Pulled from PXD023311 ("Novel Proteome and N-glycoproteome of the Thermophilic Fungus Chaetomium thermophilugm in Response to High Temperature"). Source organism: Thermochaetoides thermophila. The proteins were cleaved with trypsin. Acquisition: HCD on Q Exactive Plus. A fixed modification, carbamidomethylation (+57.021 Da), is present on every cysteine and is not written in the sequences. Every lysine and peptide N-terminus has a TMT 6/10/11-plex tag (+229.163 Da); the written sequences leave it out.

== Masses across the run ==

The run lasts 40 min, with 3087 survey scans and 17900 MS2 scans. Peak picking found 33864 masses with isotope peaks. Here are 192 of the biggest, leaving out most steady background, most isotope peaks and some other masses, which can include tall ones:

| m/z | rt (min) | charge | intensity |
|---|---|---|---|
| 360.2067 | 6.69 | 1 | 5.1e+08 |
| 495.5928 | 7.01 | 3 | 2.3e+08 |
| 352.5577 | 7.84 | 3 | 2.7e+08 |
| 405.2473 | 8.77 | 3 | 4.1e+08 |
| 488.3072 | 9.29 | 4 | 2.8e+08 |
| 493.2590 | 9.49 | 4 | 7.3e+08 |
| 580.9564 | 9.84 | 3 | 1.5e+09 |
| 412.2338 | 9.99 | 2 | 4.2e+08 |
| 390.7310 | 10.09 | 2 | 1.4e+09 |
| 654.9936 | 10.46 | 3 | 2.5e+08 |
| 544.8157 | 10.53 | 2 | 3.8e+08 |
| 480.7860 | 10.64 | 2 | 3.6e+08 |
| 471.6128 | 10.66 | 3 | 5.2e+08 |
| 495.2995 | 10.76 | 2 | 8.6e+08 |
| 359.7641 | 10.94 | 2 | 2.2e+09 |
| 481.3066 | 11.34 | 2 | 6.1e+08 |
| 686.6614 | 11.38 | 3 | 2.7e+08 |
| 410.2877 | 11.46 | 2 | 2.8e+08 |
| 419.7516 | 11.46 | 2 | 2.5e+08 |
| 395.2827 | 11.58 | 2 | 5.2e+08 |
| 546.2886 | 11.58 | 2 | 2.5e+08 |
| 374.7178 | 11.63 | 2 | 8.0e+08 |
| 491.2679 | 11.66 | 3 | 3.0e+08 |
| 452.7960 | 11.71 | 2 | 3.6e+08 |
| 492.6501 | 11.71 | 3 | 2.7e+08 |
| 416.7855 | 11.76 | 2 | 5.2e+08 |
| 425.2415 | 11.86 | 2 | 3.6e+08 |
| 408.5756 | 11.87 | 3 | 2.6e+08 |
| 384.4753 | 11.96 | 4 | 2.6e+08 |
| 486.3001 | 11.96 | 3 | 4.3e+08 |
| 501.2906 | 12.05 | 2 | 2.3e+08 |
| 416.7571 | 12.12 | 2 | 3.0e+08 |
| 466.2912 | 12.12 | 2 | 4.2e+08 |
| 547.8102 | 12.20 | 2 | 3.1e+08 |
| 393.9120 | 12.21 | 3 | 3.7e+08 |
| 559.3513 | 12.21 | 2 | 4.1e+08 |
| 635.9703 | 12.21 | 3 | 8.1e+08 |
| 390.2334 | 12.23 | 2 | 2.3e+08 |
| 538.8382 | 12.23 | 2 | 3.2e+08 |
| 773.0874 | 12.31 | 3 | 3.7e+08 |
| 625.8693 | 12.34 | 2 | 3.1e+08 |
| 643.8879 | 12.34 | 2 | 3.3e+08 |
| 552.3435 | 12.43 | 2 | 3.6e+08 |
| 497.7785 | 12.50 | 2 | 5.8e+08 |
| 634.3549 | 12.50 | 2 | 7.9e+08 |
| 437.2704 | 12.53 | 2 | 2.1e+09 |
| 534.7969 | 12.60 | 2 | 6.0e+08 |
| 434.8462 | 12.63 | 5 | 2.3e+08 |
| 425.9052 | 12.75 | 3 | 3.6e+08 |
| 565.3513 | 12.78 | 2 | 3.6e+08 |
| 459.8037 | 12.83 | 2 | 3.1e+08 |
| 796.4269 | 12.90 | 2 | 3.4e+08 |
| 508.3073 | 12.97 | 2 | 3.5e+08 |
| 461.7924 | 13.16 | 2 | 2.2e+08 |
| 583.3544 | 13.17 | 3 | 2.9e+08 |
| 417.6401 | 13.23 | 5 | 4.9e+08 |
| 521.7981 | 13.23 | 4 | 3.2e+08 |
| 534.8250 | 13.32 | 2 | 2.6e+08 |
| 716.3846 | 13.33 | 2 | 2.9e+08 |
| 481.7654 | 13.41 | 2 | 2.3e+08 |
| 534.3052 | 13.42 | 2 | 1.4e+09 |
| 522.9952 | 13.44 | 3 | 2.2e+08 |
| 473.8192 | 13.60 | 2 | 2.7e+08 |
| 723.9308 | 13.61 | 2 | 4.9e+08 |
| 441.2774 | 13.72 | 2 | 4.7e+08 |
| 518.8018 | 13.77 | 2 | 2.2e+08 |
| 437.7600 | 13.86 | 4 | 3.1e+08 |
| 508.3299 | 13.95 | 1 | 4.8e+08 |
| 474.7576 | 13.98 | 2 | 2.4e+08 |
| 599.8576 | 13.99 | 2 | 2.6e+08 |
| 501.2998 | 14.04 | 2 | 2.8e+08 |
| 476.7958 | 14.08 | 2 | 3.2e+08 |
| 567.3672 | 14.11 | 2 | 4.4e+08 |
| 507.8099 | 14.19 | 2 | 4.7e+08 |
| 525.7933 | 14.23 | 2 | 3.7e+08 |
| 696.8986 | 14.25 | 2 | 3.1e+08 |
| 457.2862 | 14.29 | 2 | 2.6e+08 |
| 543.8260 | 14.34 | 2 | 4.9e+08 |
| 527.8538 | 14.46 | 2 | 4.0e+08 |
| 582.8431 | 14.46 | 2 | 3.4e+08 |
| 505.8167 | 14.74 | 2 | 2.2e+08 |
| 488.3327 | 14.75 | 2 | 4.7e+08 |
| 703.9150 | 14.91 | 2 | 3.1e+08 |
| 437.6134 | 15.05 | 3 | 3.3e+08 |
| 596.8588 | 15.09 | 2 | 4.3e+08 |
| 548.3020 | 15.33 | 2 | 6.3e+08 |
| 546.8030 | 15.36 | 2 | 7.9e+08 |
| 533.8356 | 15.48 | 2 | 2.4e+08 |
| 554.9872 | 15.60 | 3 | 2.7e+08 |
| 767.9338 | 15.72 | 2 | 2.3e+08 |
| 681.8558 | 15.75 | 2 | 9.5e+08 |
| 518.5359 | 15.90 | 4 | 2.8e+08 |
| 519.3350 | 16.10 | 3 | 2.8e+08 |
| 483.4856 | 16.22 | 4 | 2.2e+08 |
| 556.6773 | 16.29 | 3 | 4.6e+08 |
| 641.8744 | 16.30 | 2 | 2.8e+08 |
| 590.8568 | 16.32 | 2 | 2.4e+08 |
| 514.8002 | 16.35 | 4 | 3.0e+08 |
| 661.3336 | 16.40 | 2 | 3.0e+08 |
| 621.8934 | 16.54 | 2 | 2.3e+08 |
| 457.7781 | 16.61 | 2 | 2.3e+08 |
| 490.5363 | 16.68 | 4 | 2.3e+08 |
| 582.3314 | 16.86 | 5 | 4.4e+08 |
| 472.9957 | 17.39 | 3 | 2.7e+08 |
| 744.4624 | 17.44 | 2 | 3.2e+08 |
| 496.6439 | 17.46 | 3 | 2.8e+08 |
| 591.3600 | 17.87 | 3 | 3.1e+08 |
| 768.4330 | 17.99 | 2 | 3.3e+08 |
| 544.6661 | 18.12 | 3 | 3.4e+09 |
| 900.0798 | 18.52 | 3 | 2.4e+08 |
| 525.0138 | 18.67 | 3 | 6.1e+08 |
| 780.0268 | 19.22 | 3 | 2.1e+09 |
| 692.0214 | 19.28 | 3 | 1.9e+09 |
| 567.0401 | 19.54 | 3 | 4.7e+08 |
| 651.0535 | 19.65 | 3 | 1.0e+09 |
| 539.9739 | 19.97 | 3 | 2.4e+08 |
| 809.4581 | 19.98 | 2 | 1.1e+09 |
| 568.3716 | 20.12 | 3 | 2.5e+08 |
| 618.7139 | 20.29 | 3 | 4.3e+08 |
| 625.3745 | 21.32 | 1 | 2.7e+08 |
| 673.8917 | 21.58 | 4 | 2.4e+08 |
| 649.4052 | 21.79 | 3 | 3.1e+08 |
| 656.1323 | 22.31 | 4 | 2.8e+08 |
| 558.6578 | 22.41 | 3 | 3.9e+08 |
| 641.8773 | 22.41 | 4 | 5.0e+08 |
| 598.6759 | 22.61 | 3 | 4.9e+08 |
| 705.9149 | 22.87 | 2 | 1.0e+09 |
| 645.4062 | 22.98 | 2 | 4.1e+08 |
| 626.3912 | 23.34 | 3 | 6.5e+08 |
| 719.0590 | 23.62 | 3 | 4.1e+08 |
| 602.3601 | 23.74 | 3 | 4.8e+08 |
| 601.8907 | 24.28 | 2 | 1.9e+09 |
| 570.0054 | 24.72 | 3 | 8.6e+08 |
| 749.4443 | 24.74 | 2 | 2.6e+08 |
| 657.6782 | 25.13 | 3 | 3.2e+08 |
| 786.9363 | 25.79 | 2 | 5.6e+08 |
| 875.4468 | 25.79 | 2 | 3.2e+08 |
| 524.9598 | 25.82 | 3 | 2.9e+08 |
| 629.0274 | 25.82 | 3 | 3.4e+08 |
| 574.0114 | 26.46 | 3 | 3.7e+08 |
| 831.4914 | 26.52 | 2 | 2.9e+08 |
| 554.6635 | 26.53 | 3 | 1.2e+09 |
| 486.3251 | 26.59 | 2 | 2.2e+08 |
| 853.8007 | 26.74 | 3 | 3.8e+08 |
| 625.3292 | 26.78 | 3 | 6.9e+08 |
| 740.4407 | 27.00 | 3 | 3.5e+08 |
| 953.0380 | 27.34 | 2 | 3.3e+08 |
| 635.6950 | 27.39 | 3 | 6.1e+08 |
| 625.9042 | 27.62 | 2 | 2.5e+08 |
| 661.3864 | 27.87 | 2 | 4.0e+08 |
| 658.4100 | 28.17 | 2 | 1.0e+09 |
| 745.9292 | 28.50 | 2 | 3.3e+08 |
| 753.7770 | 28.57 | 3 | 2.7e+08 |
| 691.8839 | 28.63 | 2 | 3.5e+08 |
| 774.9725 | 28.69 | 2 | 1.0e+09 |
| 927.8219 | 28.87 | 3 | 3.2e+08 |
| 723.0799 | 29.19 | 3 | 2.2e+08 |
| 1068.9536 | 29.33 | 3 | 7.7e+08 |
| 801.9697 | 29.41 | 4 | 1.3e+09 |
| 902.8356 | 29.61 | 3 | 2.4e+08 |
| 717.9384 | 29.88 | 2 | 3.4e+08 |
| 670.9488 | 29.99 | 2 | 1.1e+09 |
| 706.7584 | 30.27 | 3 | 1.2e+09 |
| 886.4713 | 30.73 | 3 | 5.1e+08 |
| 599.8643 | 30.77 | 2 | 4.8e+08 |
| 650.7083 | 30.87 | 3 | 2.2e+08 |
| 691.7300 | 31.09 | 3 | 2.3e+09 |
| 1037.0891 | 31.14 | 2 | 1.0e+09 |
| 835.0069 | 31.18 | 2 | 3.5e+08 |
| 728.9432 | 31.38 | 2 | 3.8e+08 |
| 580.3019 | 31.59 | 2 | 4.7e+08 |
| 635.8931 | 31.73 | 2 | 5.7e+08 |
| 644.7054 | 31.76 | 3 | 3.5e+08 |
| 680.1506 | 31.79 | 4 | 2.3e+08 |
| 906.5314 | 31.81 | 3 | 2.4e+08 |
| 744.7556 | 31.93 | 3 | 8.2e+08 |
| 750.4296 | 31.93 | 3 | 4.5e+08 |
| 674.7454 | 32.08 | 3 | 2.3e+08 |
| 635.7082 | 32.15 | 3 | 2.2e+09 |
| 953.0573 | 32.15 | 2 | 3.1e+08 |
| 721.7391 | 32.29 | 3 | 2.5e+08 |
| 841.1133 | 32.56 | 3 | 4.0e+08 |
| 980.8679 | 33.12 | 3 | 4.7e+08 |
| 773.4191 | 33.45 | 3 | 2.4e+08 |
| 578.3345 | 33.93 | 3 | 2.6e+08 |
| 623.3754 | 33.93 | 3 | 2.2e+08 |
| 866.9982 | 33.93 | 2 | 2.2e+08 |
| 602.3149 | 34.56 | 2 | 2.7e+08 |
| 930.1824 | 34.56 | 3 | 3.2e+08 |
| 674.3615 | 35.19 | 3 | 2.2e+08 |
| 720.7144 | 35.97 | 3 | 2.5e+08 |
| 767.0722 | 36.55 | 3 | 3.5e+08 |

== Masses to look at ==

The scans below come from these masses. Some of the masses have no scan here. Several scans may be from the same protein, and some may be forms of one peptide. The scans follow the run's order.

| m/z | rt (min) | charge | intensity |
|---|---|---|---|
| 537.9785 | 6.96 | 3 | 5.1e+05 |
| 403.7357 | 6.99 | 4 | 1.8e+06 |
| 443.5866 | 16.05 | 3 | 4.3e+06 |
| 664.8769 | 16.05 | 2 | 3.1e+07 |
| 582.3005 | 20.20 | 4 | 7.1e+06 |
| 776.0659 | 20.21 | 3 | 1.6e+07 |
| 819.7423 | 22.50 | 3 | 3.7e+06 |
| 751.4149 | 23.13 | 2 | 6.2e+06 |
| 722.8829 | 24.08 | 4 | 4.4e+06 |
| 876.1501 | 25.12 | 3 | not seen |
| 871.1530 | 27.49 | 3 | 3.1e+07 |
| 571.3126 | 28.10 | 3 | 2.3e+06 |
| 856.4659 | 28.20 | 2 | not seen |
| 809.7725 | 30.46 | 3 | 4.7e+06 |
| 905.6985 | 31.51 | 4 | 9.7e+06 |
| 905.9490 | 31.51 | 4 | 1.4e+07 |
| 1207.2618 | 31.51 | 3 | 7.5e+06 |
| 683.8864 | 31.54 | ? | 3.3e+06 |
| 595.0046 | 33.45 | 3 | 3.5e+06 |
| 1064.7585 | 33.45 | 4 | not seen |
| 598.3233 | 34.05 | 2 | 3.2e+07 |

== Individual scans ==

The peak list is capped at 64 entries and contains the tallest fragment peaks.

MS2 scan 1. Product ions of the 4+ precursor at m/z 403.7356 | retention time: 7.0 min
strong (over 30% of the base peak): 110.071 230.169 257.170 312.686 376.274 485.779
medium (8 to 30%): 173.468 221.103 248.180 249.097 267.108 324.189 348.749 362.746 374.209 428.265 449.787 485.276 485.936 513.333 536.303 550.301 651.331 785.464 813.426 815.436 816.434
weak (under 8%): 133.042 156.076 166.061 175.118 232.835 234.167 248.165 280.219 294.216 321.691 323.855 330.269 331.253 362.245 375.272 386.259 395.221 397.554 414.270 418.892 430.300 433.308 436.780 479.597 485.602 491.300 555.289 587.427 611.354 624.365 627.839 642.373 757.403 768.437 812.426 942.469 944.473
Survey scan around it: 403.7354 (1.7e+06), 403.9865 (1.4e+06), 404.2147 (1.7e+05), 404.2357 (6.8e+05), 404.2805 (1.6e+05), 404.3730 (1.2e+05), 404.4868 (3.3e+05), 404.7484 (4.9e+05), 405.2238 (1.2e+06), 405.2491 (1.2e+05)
Match: KHMDEHK, almost certain, 99%
From: Ubiquitin conjugating enzyme-like protein (CTHT_0041730, G0SAC0, Chaetomium thermophilum)
Explained peaks: 376.274 -> y1, 513.333 -> y2, 257.170 -> y2^2+, 642.373 -> y3, 321.691 -> y3^2+, 757.403 -> y4, 587.427 -> b1, 294.216 -> b1^2+, 362.746 -> b2^2+, 428.265 -> b3^2+, 485.779 -> b4^2+, 324.189 -> b4^3+, 550.301 -> b5^2+, 624.365 -> y3-H2O, 312.686 -> y3-H2O^2+, 249.097 -> int. EH-H2O, 267.108 -> int. EH, 110.071 -> imm H, 230.169 -> whole tag

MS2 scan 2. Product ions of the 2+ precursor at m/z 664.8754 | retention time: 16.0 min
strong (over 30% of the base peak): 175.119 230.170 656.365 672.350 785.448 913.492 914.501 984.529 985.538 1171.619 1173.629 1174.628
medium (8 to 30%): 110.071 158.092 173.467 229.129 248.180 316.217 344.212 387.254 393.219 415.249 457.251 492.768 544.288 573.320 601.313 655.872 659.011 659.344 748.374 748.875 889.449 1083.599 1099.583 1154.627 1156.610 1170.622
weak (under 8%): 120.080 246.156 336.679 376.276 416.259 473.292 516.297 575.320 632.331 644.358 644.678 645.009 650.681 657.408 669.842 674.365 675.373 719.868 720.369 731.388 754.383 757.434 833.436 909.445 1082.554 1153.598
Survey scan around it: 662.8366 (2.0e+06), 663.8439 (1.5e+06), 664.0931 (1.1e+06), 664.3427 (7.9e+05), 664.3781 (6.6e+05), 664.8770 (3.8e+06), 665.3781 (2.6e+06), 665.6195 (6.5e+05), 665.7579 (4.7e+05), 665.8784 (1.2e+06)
Match: NAEGAIQAVAR, almost certain, 99%
From: AP-1 complex subunit gamma (CTHT_0067850, G0SGW9, Chaetomium thermophilum)
Explained peaks: 175.119 -> y1, 246.156 -> y2, 416.259 -> y4, 657.408 -> y6, 914.501 -> y9, 985.538 -> y10, 344.212 -> b1, 415.249 -> b2, 544.288 -> b3, 601.313 -> b4, 672.350 -> b5, 913.492 -> b7, 984.529 -> b8, 1083.599 -> b9, 1154.627 -> b10, 158.092 -> y1-NH3, 229.129 -> y2-NH3, 316.217 -> a1, 387.254 -> a2, 516.297 -> a3, 573.320 -> a4, 644.358 -> a5, 655.872 -> precursor-H2O^2+, 656.365 -> precursor-NH3^2+, 230.170 -> whole tag

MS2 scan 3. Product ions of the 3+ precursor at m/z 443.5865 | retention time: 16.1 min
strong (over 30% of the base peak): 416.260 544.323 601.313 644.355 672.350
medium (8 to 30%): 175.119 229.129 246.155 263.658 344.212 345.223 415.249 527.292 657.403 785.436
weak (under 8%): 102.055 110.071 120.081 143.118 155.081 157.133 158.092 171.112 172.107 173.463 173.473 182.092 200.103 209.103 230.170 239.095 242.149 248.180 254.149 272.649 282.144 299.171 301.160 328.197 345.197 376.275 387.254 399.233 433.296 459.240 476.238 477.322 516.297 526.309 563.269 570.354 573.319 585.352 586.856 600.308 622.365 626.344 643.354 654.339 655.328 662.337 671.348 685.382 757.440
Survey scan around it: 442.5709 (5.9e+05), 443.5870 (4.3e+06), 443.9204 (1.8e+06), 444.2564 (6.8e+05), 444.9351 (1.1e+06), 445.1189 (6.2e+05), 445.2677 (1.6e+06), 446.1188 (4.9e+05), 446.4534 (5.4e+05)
Same neutral mass as scan 2, at another charge and at about the same time. Recurring here: scan 2's b1, b2, b4, b5, y1, y2, y4 and y6.
Match: NAEGAIQAVAR, almost certain, 99%
From: AP-1 complex subunit gamma (CTHT_0067850, G0SGW9, Chaetomium thermophilum)
Explained peaks: 175.119 -> y1, 246.155 -> y2, 345.223 -> y3, 416.260 -> y4, 544.323 -> y5, 657.403 -> y6, 344.212 -> b1, 415.249 -> b2, 601.313 -> b4, 672.350 -> b5, 785.436 -> b6, 158.092 -> y1-NH3, 229.129 -> y2-NH3, 328.197 -> y3-NH3, 399.233 -> y4-NH3, 527.292 -> y5-NH3, 654.339 -> b5-H2O, 655.328 -> b5-NH3, 387.254 -> a2, 516.297 -> a3, 573.319 -> a4, 644.355 -> a5, 757.440 -> a6, 143.118 -> int. AV-CO, 171.112 -> int. AV, 172.107 -> int. QA-CO, 200.103 -> int. QA, 242.149 -> int. IQ, 299.171 -> int. QAV, 102.055 -> imm E, 230.170 -> whole tag

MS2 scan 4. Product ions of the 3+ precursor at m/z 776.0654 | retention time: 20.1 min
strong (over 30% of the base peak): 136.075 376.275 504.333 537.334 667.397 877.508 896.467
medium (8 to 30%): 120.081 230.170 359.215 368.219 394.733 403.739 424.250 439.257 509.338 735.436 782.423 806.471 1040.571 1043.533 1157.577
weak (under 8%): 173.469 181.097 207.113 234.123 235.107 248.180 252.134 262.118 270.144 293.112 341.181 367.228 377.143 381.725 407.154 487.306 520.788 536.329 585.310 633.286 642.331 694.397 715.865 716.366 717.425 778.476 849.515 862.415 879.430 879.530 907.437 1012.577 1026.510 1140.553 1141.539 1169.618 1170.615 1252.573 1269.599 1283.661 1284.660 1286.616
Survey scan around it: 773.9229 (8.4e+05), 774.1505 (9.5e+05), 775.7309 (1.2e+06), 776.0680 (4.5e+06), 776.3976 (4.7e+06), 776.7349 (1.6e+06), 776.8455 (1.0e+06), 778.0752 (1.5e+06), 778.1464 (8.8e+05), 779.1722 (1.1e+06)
Match: HGIPTAAYENFNDYQK, almost certain, 99%
From: Putative bifunctional purine biosynthetic protein (CTHT_0070180, G0SHI9, Chaetomium thermophilum)
Explained peaks: 376.275 -> y1, 504.333 -> y2, 667.397 -> y3, 782.423 -> y4, 896.467 -> y5, 1043.533 -> y6, 1157.577 -> y7, 1286.616 -> y8, 367.228 -> b1, 424.250 -> b2, 537.334 -> b3, 735.436 -> b5, 368.219 -> b5^2+, 806.471 -> b6, 403.739 -> b6^2+, 877.508 -> b7, 439.257 -> b7^2+, 1040.571 -> b8, 520.788 -> b8^2+, 1169.618 -> b9, 585.310 -> b9^2+, 1283.661 -> b10, 642.331 -> b10^2+, 715.865 -> b11^2+, 487.306 -> y2-NH3, 1026.510 -> y6-NH3, 1140.553 -> y7-NH3, 1269.599 -> y8-NH3, 717.425 -> b5-H2O, 359.215 -> b5-H2O^2+, 394.733 -> b6-H2O^2+, 509.338 -> a3, 778.476 -> a6, 849.515 -> a7, 1012.577 -> a8, 207.113 -> int. AY-CO, 234.123 -> int. NF-CO, 235.107 -> int. AY, 252.134 -> int. PTA-H2O, 262.118 -> int. NF, 270.144 -> int. PTA, 293.112 -> int. YE, 341.181 -> int. PTAA, 377.143 -> int. FND, 407.154 -> int. YEN, 633.286 -> int. PTAAYE, 120.081 -> imm F, 136.075 -> imm Y, 230.170 -> whole tag, 716.366 -> b11^2+ iso1, 1170.615 -> b9 iso1, 1284.660 -> b10 iso1

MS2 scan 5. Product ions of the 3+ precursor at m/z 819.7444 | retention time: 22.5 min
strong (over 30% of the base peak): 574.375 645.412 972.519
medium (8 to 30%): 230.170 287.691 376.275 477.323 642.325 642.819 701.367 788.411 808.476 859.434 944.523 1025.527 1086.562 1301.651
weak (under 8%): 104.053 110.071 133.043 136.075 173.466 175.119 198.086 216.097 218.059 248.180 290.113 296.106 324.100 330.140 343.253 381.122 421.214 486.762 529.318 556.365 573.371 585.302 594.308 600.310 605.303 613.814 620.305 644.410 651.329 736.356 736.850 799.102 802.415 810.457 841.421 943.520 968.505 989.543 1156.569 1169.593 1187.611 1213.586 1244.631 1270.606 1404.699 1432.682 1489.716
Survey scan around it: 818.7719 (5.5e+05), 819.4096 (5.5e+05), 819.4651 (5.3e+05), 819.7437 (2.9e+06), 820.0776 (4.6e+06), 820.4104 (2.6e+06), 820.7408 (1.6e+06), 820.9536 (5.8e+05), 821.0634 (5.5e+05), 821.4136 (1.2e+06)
Match: IGEGDTGLNTGGMGCYAPTK, almost certain, 99%
From: Putative bifunctional purine biosynthetic protein (CTHT_0070180, G0SHI9, Chaetomium thermophilum)
Explained peaks: 376.275 -> y1, 477.323 -> y2, 574.375 -> y3, 287.691 -> y3^2+, 645.412 -> y4, 808.476 -> y5, 968.505 -> y6, 1025.527 -> y7, 1156.569 -> y8, 1213.586 -> y9, 1270.606 -> y10, 343.253 -> b1, 529.318 -> b3, 701.367 -> b5, 802.415 -> b6, 859.434 -> b7, 972.519 -> b8, 1086.562 -> b9, 1187.611 -> b10, 1244.631 -> b11, 1301.651 -> b12, 1432.682 -> b13, 1489.716 -> b14, 556.365 -> y3-H2O, 841.421 -> b7-H2O, 1169.593 -> b10-H2O, 944.523 -> a8, 1404.699 -> a13, 198.086 -> int. NT-H2O, 216.097 -> int. NT, 218.059 -> int. GC, 296.106 -> int. CY-CO, 324.100 -> int. CY, 330.140 -> int. NTGG, 381.122 -> int. GCY, 104.053 -> imm M, 133.043 -> imm C(cam), 136.075 -> imm Y, 230.170 -> whole tag

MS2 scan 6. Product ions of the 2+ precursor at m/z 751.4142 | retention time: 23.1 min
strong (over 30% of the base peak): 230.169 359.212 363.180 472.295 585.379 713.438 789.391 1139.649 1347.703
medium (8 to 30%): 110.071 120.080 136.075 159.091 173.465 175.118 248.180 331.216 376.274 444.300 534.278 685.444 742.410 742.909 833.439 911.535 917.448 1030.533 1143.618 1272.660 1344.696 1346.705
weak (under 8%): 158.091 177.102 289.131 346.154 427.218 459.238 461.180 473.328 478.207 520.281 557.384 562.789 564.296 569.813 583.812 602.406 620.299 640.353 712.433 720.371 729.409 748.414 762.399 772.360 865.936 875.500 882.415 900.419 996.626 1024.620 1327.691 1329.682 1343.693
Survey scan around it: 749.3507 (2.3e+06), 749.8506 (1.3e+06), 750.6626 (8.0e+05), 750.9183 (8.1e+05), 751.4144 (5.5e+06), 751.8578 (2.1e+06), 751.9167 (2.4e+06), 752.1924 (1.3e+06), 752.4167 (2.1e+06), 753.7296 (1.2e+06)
Match: EILQPTIDGMR, almost certain, 99%
From: Putative bifunctional purine biosynthetic protein (CTHT_0070180, G0SHI9, Chaetomium thermophilum)
Explained peaks: 175.118 -> y1, 363.180 -> y3, 478.207 -> y4, 789.391 -> y7, 917.448 -> y8, 1030.533 -> y9, 1143.618 -> y10, 359.212 -> b1, 472.295 -> b2, 585.379 -> b3, 713.438 -> b4, 911.535 -> b6, 1024.620 -> b7, 1139.649 -> b8, 158.091 -> y1-NH3, 289.131 -> y2-NH3, 346.154 -> y3-NH3, 461.180 -> y4-NH3, 772.360 -> y7-NH3, 900.419 -> y8-NH3, 331.216 -> a1, 444.300 -> a2, 557.384 -> a3, 685.444 -> a4, 996.626 -> a7, 742.410 -> precursor-H2O^2+, 427.218 -> int. PTID, 230.169 -> whole tag, 742.909 -> precursor-H2O^2+ iso1

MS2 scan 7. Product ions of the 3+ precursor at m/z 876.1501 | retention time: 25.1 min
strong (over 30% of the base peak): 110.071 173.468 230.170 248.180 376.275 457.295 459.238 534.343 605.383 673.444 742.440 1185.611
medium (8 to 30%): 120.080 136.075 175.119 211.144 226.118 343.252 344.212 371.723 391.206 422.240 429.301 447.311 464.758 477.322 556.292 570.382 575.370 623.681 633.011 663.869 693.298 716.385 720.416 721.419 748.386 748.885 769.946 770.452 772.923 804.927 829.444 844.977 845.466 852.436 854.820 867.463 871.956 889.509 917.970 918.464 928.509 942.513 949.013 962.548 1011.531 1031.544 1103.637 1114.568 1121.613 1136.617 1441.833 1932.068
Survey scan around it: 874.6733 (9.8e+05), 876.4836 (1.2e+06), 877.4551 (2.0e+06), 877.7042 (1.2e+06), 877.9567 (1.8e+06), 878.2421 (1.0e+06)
Match: NIPM(+15.99)QVGEAPAGITLFHAGTK, almost certain, 99%
From: Putative bifunctional purine biosynthetic protein (CTHT_0070180, G0SHI9, Chaetomium thermophilum)
Explained peaks: 376.275 -> y1, 477.322 -> y2, 534.343 -> y3, 605.383 -> y4, 742.440 -> y5, 371.723 -> y5^2+, 889.509 -> y6, 1103.637 -> y8, 1441.833 -> y12, 721.419 -> y12^2+, 344.212 -> b1, 457.295 -> b2, 829.444 -> b5, 928.509 -> b6, 1114.568 -> b8, 1185.611 -> b9, 1011.531 -> b17^2+, 1121.613 -> b9-CH4SO, 429.301 -> a2, 854.820 -> precursor-CH4SO^3+, 226.118 -> int. PAG, 110.071 -> imm H, 120.080 -> imm F, 230.170 -> whole tag

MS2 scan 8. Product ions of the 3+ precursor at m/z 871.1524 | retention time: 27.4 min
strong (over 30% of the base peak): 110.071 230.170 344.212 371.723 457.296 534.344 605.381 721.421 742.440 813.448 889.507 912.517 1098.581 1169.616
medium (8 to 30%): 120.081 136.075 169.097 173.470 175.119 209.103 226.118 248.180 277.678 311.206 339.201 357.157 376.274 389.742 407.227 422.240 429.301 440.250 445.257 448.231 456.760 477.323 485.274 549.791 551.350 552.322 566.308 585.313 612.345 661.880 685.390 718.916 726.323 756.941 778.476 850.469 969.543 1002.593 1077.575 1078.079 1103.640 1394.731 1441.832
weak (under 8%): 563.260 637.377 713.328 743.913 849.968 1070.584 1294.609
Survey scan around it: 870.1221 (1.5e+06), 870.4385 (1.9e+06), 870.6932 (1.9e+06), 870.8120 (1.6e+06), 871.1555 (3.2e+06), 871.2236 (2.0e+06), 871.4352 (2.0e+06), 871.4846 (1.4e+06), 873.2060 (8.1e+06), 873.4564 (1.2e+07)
Match: NIPMQVGEAPAGITLFHAGTK at M+1, almost certain, 99%
From: Putative bifunctional purine biosynthetic protein (CTHT_0070180, G0SHI9, Chaetomium thermophilum)
Explained peaks: 376.274 -> y1, 477.323 -> y2, 534.344 -> y3, 605.381 -> y4, 742.440 -> y5, 371.723 -> y5^2+, 889.507 -> y6, 445.257 -> y6^2+, 1002.593 -> y7, 1103.640 -> y8, 552.322 -> y8^2+, 637.377 -> y10^2+, 1441.832 -> y12, 721.421 -> y12^2+, 756.941 -> y13^2+, 849.968 -> y15^2+, 1077.575 -> y19^2+, 344.212 -> b1, 457.296 -> b2, 685.390 -> b4, 813.448 -> b5, 912.517 -> b6, 969.543 -> b7, 1098.581 -> b8, 1169.616 -> b9, 1394.731 -> b12, 429.301 -> a2, 1070.584 -> a8, 169.097 -> int. AP, 209.103 -> int. HA, 226.118 -> int. PAG, 339.201 -> int. PAGI, 357.157 -> int. PMQ, 440.250 -> int. PAGIT, 110.071 -> imm H, 120.081 -> imm F, 230.170 -> whole tag, 850.469 -> y15^2+ iso1, 1078.079 -> y19^2+ iso1

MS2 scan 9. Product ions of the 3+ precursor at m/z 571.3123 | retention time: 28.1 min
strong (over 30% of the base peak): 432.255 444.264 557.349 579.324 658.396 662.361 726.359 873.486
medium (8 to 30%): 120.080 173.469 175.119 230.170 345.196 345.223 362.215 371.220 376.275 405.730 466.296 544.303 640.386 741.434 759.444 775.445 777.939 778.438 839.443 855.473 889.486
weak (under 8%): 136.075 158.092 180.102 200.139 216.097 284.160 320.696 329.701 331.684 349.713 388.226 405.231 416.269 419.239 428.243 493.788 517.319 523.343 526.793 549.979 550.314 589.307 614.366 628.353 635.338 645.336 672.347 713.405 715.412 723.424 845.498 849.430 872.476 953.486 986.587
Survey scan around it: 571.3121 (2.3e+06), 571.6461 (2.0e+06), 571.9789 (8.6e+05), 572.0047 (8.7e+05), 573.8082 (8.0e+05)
Match: DVLTTNLM(+15.99)FSGLR, almost certain, 99%
From: Translocase of outer membrane 40 kDa subunit (CTHT_0028620, G0S7S2, Chaetomium thermophilum)
Explained peaks: 175.119 -> y1, 345.223 -> y3, 432.255 -> y4, 579.324 -> y5, 726.359 -> y6, 839.443 -> y7, 953.486 -> y8, 345.196 -> b1, 444.264 -> b2, 557.349 -> b3, 658.396 -> b4, 759.444 -> b5, 873.486 -> b6, 158.092 -> y1-NH3, 662.361 -> y6-CH4SO, 775.445 -> y7-CH4SO, 889.486 -> y8-CH4SO, 640.386 -> b4-H2O, 741.434 -> b5-H2O, 855.473 -> b6-H2O, 416.269 -> a2, 549.979 -> precursor-CH4SO^3+, 216.097 -> int. TN, 120.080 -> imm F, 230.170 -> whole tag, 550.314 -> precursor-CH4SO^3+ iso1

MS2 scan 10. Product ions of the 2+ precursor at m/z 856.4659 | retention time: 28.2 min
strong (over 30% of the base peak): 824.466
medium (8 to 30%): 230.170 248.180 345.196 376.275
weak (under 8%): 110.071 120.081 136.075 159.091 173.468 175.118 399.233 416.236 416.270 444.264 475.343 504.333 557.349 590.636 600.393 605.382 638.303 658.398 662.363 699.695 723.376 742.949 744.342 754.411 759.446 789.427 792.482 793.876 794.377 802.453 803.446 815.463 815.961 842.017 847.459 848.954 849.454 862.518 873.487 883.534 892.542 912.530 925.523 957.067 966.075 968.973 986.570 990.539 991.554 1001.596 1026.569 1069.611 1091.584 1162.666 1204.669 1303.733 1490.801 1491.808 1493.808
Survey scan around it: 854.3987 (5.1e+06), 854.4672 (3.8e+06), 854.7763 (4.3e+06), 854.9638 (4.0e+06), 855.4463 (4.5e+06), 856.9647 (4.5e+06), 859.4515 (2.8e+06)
The same neutral mass as scan 9, in a different charge state and at about the same time. The peaks in common include that scan's b1, b2, b3, b4, b5, b6 and y1.
Match: DVLTTNLM(+15.99)FSGLR, highly likely, 90%
From: Translocase of outer membrane 40 kDa subunit (CTHT_0028620, G0S7S2, Chaetomium thermophilum)
Explained peaks: 175.118 -> y1, 345.196 -> b1, 444.264 -> b2, 557.349 -> b3, 658.398 -> b4, 759.446 -> b5, 873.487 -> b6, 986.570 -> b7, 662.363 -> y6-CH4SO, 990.539 -> y9-CH4SO, 1091.584 -> y10-CH4SO, 1204.669 -> y11-CH4SO, 1303.733 -> y12-CH4SO, 1069.611 -> b8-CH4SO, 416.270 -> a2, 824.466 -> precursor-CH4SO^2+, 847.459 -> precursor-H2O^2+, 120.081 -> imm F, 230.170 -> whole tag

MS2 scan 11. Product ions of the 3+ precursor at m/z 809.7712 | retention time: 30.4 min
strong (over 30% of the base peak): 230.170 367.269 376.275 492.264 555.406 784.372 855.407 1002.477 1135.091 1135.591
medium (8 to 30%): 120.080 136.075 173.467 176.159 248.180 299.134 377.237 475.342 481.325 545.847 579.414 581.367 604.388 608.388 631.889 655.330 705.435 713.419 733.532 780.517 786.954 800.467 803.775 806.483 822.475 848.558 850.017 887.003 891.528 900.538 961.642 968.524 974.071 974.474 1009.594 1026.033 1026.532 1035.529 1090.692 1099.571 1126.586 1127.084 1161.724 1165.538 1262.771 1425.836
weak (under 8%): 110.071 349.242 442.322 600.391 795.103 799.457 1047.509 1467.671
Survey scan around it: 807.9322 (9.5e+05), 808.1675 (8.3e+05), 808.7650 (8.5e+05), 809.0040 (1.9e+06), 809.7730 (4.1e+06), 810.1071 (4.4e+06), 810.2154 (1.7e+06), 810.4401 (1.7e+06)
Match: FDYEAFYTAELDKK, almost certain, 99%
From: 5-aminolevulinate synthase, mitochondrial (CTHT_0024010, G0S542, Chaetomium thermophilum)
Explained peaks: 376.275 -> y1, 733.532 -> y2, 367.269 -> y2^2+, 848.558 -> y3, 961.642 -> y4, 481.325 -> y4^2+, 1090.692 -> y5, 545.847 -> y5^2+, 1161.724 -> y6, 581.367 -> y6^2+, 1262.771 -> y7, 631.889 -> y7^2+, 1425.836 -> y8, 713.419 -> y8^2+, 786.954 -> y9^2+, 822.475 -> y10^2+, 887.003 -> y11^2+, 968.524 -> y12^2+, 1026.033 -> y13^2+, 377.237 -> b1, 492.264 -> b2, 655.330 -> b3, 784.372 -> b4, 855.407 -> b5, 1002.477 -> b6, 1165.538 -> b7, 1026.532 -> b13^2+, 349.242 -> a1, 803.775 -> precursor-H2O^3+, 120.080 -> imm F, 136.075 -> imm Y, 230.170 -> whole tag

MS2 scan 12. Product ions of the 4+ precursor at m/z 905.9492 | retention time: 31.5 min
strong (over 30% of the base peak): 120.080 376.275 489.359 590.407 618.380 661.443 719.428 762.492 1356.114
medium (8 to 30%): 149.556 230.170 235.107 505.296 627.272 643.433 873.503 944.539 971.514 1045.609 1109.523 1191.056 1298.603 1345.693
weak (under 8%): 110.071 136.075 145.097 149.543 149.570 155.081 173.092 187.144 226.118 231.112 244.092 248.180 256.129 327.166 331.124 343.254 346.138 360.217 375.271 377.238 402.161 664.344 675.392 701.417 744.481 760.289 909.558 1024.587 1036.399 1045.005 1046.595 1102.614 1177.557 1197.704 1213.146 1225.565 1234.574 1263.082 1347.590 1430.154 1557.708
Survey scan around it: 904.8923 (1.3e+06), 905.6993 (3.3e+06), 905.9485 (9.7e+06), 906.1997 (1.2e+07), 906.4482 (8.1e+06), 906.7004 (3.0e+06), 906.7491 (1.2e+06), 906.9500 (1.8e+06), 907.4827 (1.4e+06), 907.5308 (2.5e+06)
Match: FQITPGATGQDMAQFEHEYSGADFTATIK at M+1, almost certain, 99%
From: Translocase of outer membrane 40 kDa subunit (CTHT_0028620, G0S7S2, Chaetomium thermophilum)
Explained peaks: 376.275 -> y1, 489.359 -> y2, 590.407 -> y3, 661.443 -> y4, 762.492 -> y5, 909.558 -> y6, 1024.587 -> y7, 377.238 -> b1, 505.296 -> b2, 618.380 -> b3, 719.428 -> b4, 873.503 -> b6, 944.539 -> b7, 1102.614 -> b9, 1345.693 -> b11, 1045.005 -> b17^2+, 1109.523 -> b18^2+, 1191.056 -> b19^2+, 1234.574 -> b20^2+, 1263.082 -> b21^2+, 1298.603 -> b22^2+, 1356.114 -> b23^2+, 643.433 -> y4-H2O, 744.481 -> y5-H2O, 701.417 -> b4-H2O, 1225.565 -> b20-H2O^2+, 1347.590 -> b23-NH3^2+, 1557.708 -> b27-NH3^2+, 145.097 -> int. AT-CO, 155.081 -> int. PG, 173.092 -> int. AT, 226.118 -> int. PGA, 244.092 -> int. QD, 256.129 -> int. TPG, 327.166 -> int. TPGA, 331.124 -> int. SGAD, 402.161 -> int. TGQD, 110.071 -> imm H, 120.080 -> imm F, 136.075 -> imm Y, 230.170 -> whole tag

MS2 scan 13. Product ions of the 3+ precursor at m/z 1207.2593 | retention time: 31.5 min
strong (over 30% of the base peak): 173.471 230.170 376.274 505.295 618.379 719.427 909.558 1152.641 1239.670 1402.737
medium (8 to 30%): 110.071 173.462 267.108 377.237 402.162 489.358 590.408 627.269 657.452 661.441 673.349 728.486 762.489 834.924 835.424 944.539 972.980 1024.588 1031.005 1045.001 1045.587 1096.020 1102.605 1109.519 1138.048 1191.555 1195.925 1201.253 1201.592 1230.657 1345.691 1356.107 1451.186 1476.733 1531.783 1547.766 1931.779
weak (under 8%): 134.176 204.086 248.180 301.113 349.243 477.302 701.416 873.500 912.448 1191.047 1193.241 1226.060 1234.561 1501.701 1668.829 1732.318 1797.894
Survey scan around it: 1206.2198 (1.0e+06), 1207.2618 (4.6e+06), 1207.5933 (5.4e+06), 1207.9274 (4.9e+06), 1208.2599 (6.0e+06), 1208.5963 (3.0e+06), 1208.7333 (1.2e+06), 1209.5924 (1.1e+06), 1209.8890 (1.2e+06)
Match: FQITPGATGQDMAQFEHEYSGADFTATIK, almost certain, 99%
From: Translocase of outer membrane 40 kDa subunit (CTHT_0028620, G0S7S2, Chaetomium thermophilum)
Explained peaks: 376.274 -> y1, 489.358 -> y2, 590.408 -> y3, 661.441 -> y4, 762.489 -> y5, 909.558 -> y6, 1024.588 -> y7, 1152.641 -> y9, 1239.670 -> y10, 1402.737 -> y11, 1531.783 -> y12, 1668.829 -> y13, 834.924 -> y13^2+, 1797.894 -> y14, 972.980 -> y15^2+, 1138.048 -> y18^2+, 1451.186 -> y25^2+, 1501.701 -> y26^2+, 377.237 -> b1, 505.295 -> b2, 618.379 -> b3, 719.427 -> b4, 873.500 -> b6, 944.539 -> b7, 1045.587 -> b8, 1102.605 -> b9, 1230.657 -> b10, 1345.691 -> b11, 1476.733 -> b12, 1547.766 -> b13, 1045.001 -> b17^2+, 1109.519 -> b18^2+, 1191.047 -> b19^2+, 1234.561 -> b20^2+, 1356.107 -> b23^2+, 701.416 -> b4-H2O, 1226.060 -> b20-NH3^2+, 349.243 -> a1, 477.302 -> a2, 1201.253 -> precursor-H2O^3+, 1201.592 -> precursor-NH3^3+, 267.108 -> int. EH, 301.113 -> int. GQD, 402.162 -> int. TGQD, 110.071 -> imm H, 230.170 -> whole tag, 835.424 -> y13^2+ iso1, 1191.555 -> b19^2+ iso1

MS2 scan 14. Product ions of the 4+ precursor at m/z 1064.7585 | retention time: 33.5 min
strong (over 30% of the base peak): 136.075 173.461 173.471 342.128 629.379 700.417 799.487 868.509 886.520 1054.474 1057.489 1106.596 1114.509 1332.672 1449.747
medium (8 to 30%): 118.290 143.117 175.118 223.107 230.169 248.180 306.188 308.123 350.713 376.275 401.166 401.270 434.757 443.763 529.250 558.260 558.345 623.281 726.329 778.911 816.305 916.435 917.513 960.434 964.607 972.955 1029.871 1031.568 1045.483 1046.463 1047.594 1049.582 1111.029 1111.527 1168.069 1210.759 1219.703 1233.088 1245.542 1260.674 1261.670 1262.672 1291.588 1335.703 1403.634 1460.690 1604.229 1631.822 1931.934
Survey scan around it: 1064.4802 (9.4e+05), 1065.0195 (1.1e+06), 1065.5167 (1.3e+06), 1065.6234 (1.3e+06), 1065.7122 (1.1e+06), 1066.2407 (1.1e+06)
Match: GLGTAAVSYGLDDPEDMLLYNWNATIMGPPHGNHENR at M+1, almost certain, 99%
From: Ubiquitin conjugating enzyme-like protein (CTHT_0041730, G0SAC0, Chaetomium thermophilum)
Explained peaks: 175.118 -> y1, 726.329 -> y6, 960.434 -> y8, 1057.489 -> y9, 529.250 -> y9^2+, 1114.509 -> y10, 1245.542 -> y11, 623.281 -> y11^2+, 972.955 -> y17^2+, 1054.474 -> y18^2+, 1111.029 -> y19^2+, 1233.088 -> y21^2+, 1403.634 -> y24^2+, 558.345 -> b4, 629.379 -> b5, 700.417 -> b6, 799.487 -> b7, 886.520 -> b8, 1049.582 -> b9, 1106.596 -> b10, 1219.703 -> b11, 1449.747 -> b13, 1045.483 -> y18-H2O^2+, 868.509 -> b8-H2O, 1031.568 -> b9-H2O, 308.123 -> int. SYG, 342.128 -> int. DPE, 401.166 -> int. GLDD, 136.075 -> imm Y, 230.169 -> whole tag, 1111.527 -> y19^2+ iso1

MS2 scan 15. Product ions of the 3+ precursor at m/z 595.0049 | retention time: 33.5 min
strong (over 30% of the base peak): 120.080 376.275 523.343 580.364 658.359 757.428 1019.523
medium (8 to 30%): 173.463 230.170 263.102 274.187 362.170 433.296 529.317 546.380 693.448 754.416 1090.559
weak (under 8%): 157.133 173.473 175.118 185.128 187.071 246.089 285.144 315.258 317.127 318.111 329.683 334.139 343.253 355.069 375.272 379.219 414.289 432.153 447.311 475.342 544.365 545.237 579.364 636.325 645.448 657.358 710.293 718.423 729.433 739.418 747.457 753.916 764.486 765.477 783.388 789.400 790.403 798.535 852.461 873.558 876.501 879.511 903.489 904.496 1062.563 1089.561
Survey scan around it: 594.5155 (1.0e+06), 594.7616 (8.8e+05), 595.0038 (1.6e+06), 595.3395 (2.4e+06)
Match: IAN(+0.98)EVFDALGFK, almost certain, 99%
From: Histidine--tRNA ligase, mitochondrial (CTHT_0057790, G0SCM8, Chaetomium thermophilum)
Explained peaks: 376.275 -> y1, 523.343 -> y2, 580.364 -> y3, 693.448 -> y4, 764.486 -> y5, 879.511 -> y6, 343.253 -> b1, 414.289 -> b2, 529.317 -> b3, 658.359 -> b4, 757.428 -> b5, 904.496 -> b6, 1019.523 -> b7, 1090.559 -> b8, 747.457 -> y5-NH3, 739.418 -> b5-H2O, 315.258 -> a1, 729.433 -> a5, 876.501 -> a6, 1062.563 -> a8, 157.133 -> int. AL-CO, 185.128 -> int. AL, 187.071 -> int. AN(+0.98), 263.102 -> int. FD, 334.139 -> int. FDA, 362.170 -> int. VFD, 120.080 -> imm F, 230.170 -> whole tag

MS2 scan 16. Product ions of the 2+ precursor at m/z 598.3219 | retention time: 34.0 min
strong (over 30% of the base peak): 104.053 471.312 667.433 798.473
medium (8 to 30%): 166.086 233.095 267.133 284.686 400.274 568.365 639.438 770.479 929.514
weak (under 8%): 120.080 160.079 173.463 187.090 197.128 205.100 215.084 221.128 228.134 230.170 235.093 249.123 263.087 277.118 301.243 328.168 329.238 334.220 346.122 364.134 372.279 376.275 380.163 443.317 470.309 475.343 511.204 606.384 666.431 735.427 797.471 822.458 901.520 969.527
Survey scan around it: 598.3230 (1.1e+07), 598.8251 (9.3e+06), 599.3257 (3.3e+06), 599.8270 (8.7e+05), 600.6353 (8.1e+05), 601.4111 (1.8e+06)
Match: VAAPVMMTF, almost certain, 99%
From: Translocase of outer membrane 40 kDa subunit (CTHT_0028620, G0S7S2, Chaetomium thermophilum)
Explained peaks: 166.086 -> y1, 267.133 -> y2, 329.238 -> b1, 400.274 -> b2, 471.312 -> b3, 568.365 -> b4, 667.433 -> b5, 798.473 -> b6, 929.514 -> b7, 249.123 -> y2-H2O, 380.163 -> y3-H2O, 511.204 -> y4-H2O, 301.243 -> a1, 372.279 -> a2, 443.317 -> a3, 639.438 -> a5, 770.479 -> a6, 901.520 -> a7, 197.128 -> int. PV, 205.100 -> int. MT-CO, 215.084 -> int. MT-H2O, 233.095 -> int. MT, 235.093 -> int. MM-CO, 263.087 -> int. MM, 328.168 -> int. PVM, 346.122 -> int. MMT-H2O, 364.134 -> int. MMT, 104.053 -> imm M, 120.080 -> imm F, 230.170 -> whole tag

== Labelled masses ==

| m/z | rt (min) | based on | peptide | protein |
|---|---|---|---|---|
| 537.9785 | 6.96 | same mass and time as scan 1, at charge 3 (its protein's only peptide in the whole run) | KHMDEHK | Ubiquitin conjugating enzyme-like protein (G0SAC0) (rests on one peptide) |
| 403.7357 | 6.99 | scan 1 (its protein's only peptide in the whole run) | KHMDEHK | Ubiquitin conjugating enzyme-like protein (G0SAC0) (rests on one peptide) |
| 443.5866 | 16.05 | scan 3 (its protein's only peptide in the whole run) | NAEGAIQAVAR | AP-1 complex subunit gamma (G0SGW9) (rests on one peptide) |
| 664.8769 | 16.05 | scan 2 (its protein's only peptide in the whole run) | NAEGAIQAVAR | AP-1 complex subunit gamma (G0SGW9) (rests on one peptide) |
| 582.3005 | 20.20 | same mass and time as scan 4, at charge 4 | HGIPTAAYENFNDYQK | Putative bifunctional purine biosynthetic protein (G0SHI9) |
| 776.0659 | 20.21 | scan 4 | HGIPTAAYENFNDYQK | Putative bifunctional purine biosynthetic protein (G0SHI9) |
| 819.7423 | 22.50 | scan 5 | IGEGDTGLNTGGMGCYAPTK | Putative bifunctional purine biosynthetic protein (G0SHI9) |
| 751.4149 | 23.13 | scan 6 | EILQPTIDGMR | Putative bifunctional purine biosynthetic protein (G0SHI9) |
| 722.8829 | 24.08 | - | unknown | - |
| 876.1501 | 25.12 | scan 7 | NIPM(+15.99)QVGEAPAGITLFHAGTK | Putative bifunctional purine biosynthetic protein (G0SHI9) |
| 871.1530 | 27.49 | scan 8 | NIPMQVGEAPAGITLFHAGTK at M+1 | Putative bifunctional purine biosynthetic protein (G0SHI9) |
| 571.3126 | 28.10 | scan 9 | DVLTTNLM(+15.99)FSGLR | Translocase of outer membrane 40 kDa subunit (G0S7S2) |
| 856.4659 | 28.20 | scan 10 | DVLTTNLM(+15.99)FSGLR | Translocase of outer membrane 40 kDa subunit (G0S7S2) |
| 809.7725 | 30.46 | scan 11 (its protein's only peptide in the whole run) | FDYEAFYTAELDKK | 5-aminolevulinate synthase, mitochondrial (G0S542) (rests on one peptide) |
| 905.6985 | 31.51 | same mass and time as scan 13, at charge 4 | FQITPGATGQDMAQFEHEYSGADFTATIK | Translocase of outer membrane 40 kDa subunit (G0S7S2) |
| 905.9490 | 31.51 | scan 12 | FQITPGATGQDMAQFEHEYSGADFTATIK at M+1 | Translocase of outer membrane 40 kDa subunit (G0S7S2) |
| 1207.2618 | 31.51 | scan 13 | FQITPGATGQDMAQFEHEYSGADFTATIK | Translocase of outer membrane 40 kDa subunit (G0S7S2) |
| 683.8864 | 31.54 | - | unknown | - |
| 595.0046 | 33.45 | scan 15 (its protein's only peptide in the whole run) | IAN(+0.98)EVFDALGFK | Histidine--tRNA ligase, mitochondrial (G0SCM8) (rests on one peptide) |
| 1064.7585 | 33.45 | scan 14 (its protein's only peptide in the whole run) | GLGTAAVSYGLDDPEDMLLYNWNATIMGPPHGNHENR at M+1 | Ubiquitin conjugating enzyme-like protein (G0SAC0) (rests on one peptide) |
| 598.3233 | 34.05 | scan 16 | VAAPVMMTF | Translocase of outer membrane 40 kDa subunit (G0S7S2) |

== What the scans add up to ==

- Scans 1 and 14: 2 peptides of Ubiquitin conjugating enzyme-like protein (CTHT_0041730, G0SAC0, Chaetomium thermophilum). These scans cover residues 20-56 and 133-139 of its 558 residues.
- Scans 4, 5, 6, 7 and 8: 4 peptides of Putative bifunctional purine biosynthetic protein (CTHT_0070180, G0SHI9, Chaetomium thermophilum). These scans cover residues 118-133, 221-240, 253-263 and 353-373 of its 786 residues.
- Scans 9, 10, 12, 13 and 16: 3 peptides of Translocase of outer membrane 40 kDa subunit (CTHT_0028620, G0S7S2, Chaetomium thermophilum). These scans cover residues 53-65, 134-162 and 302-310 of its 347 residues.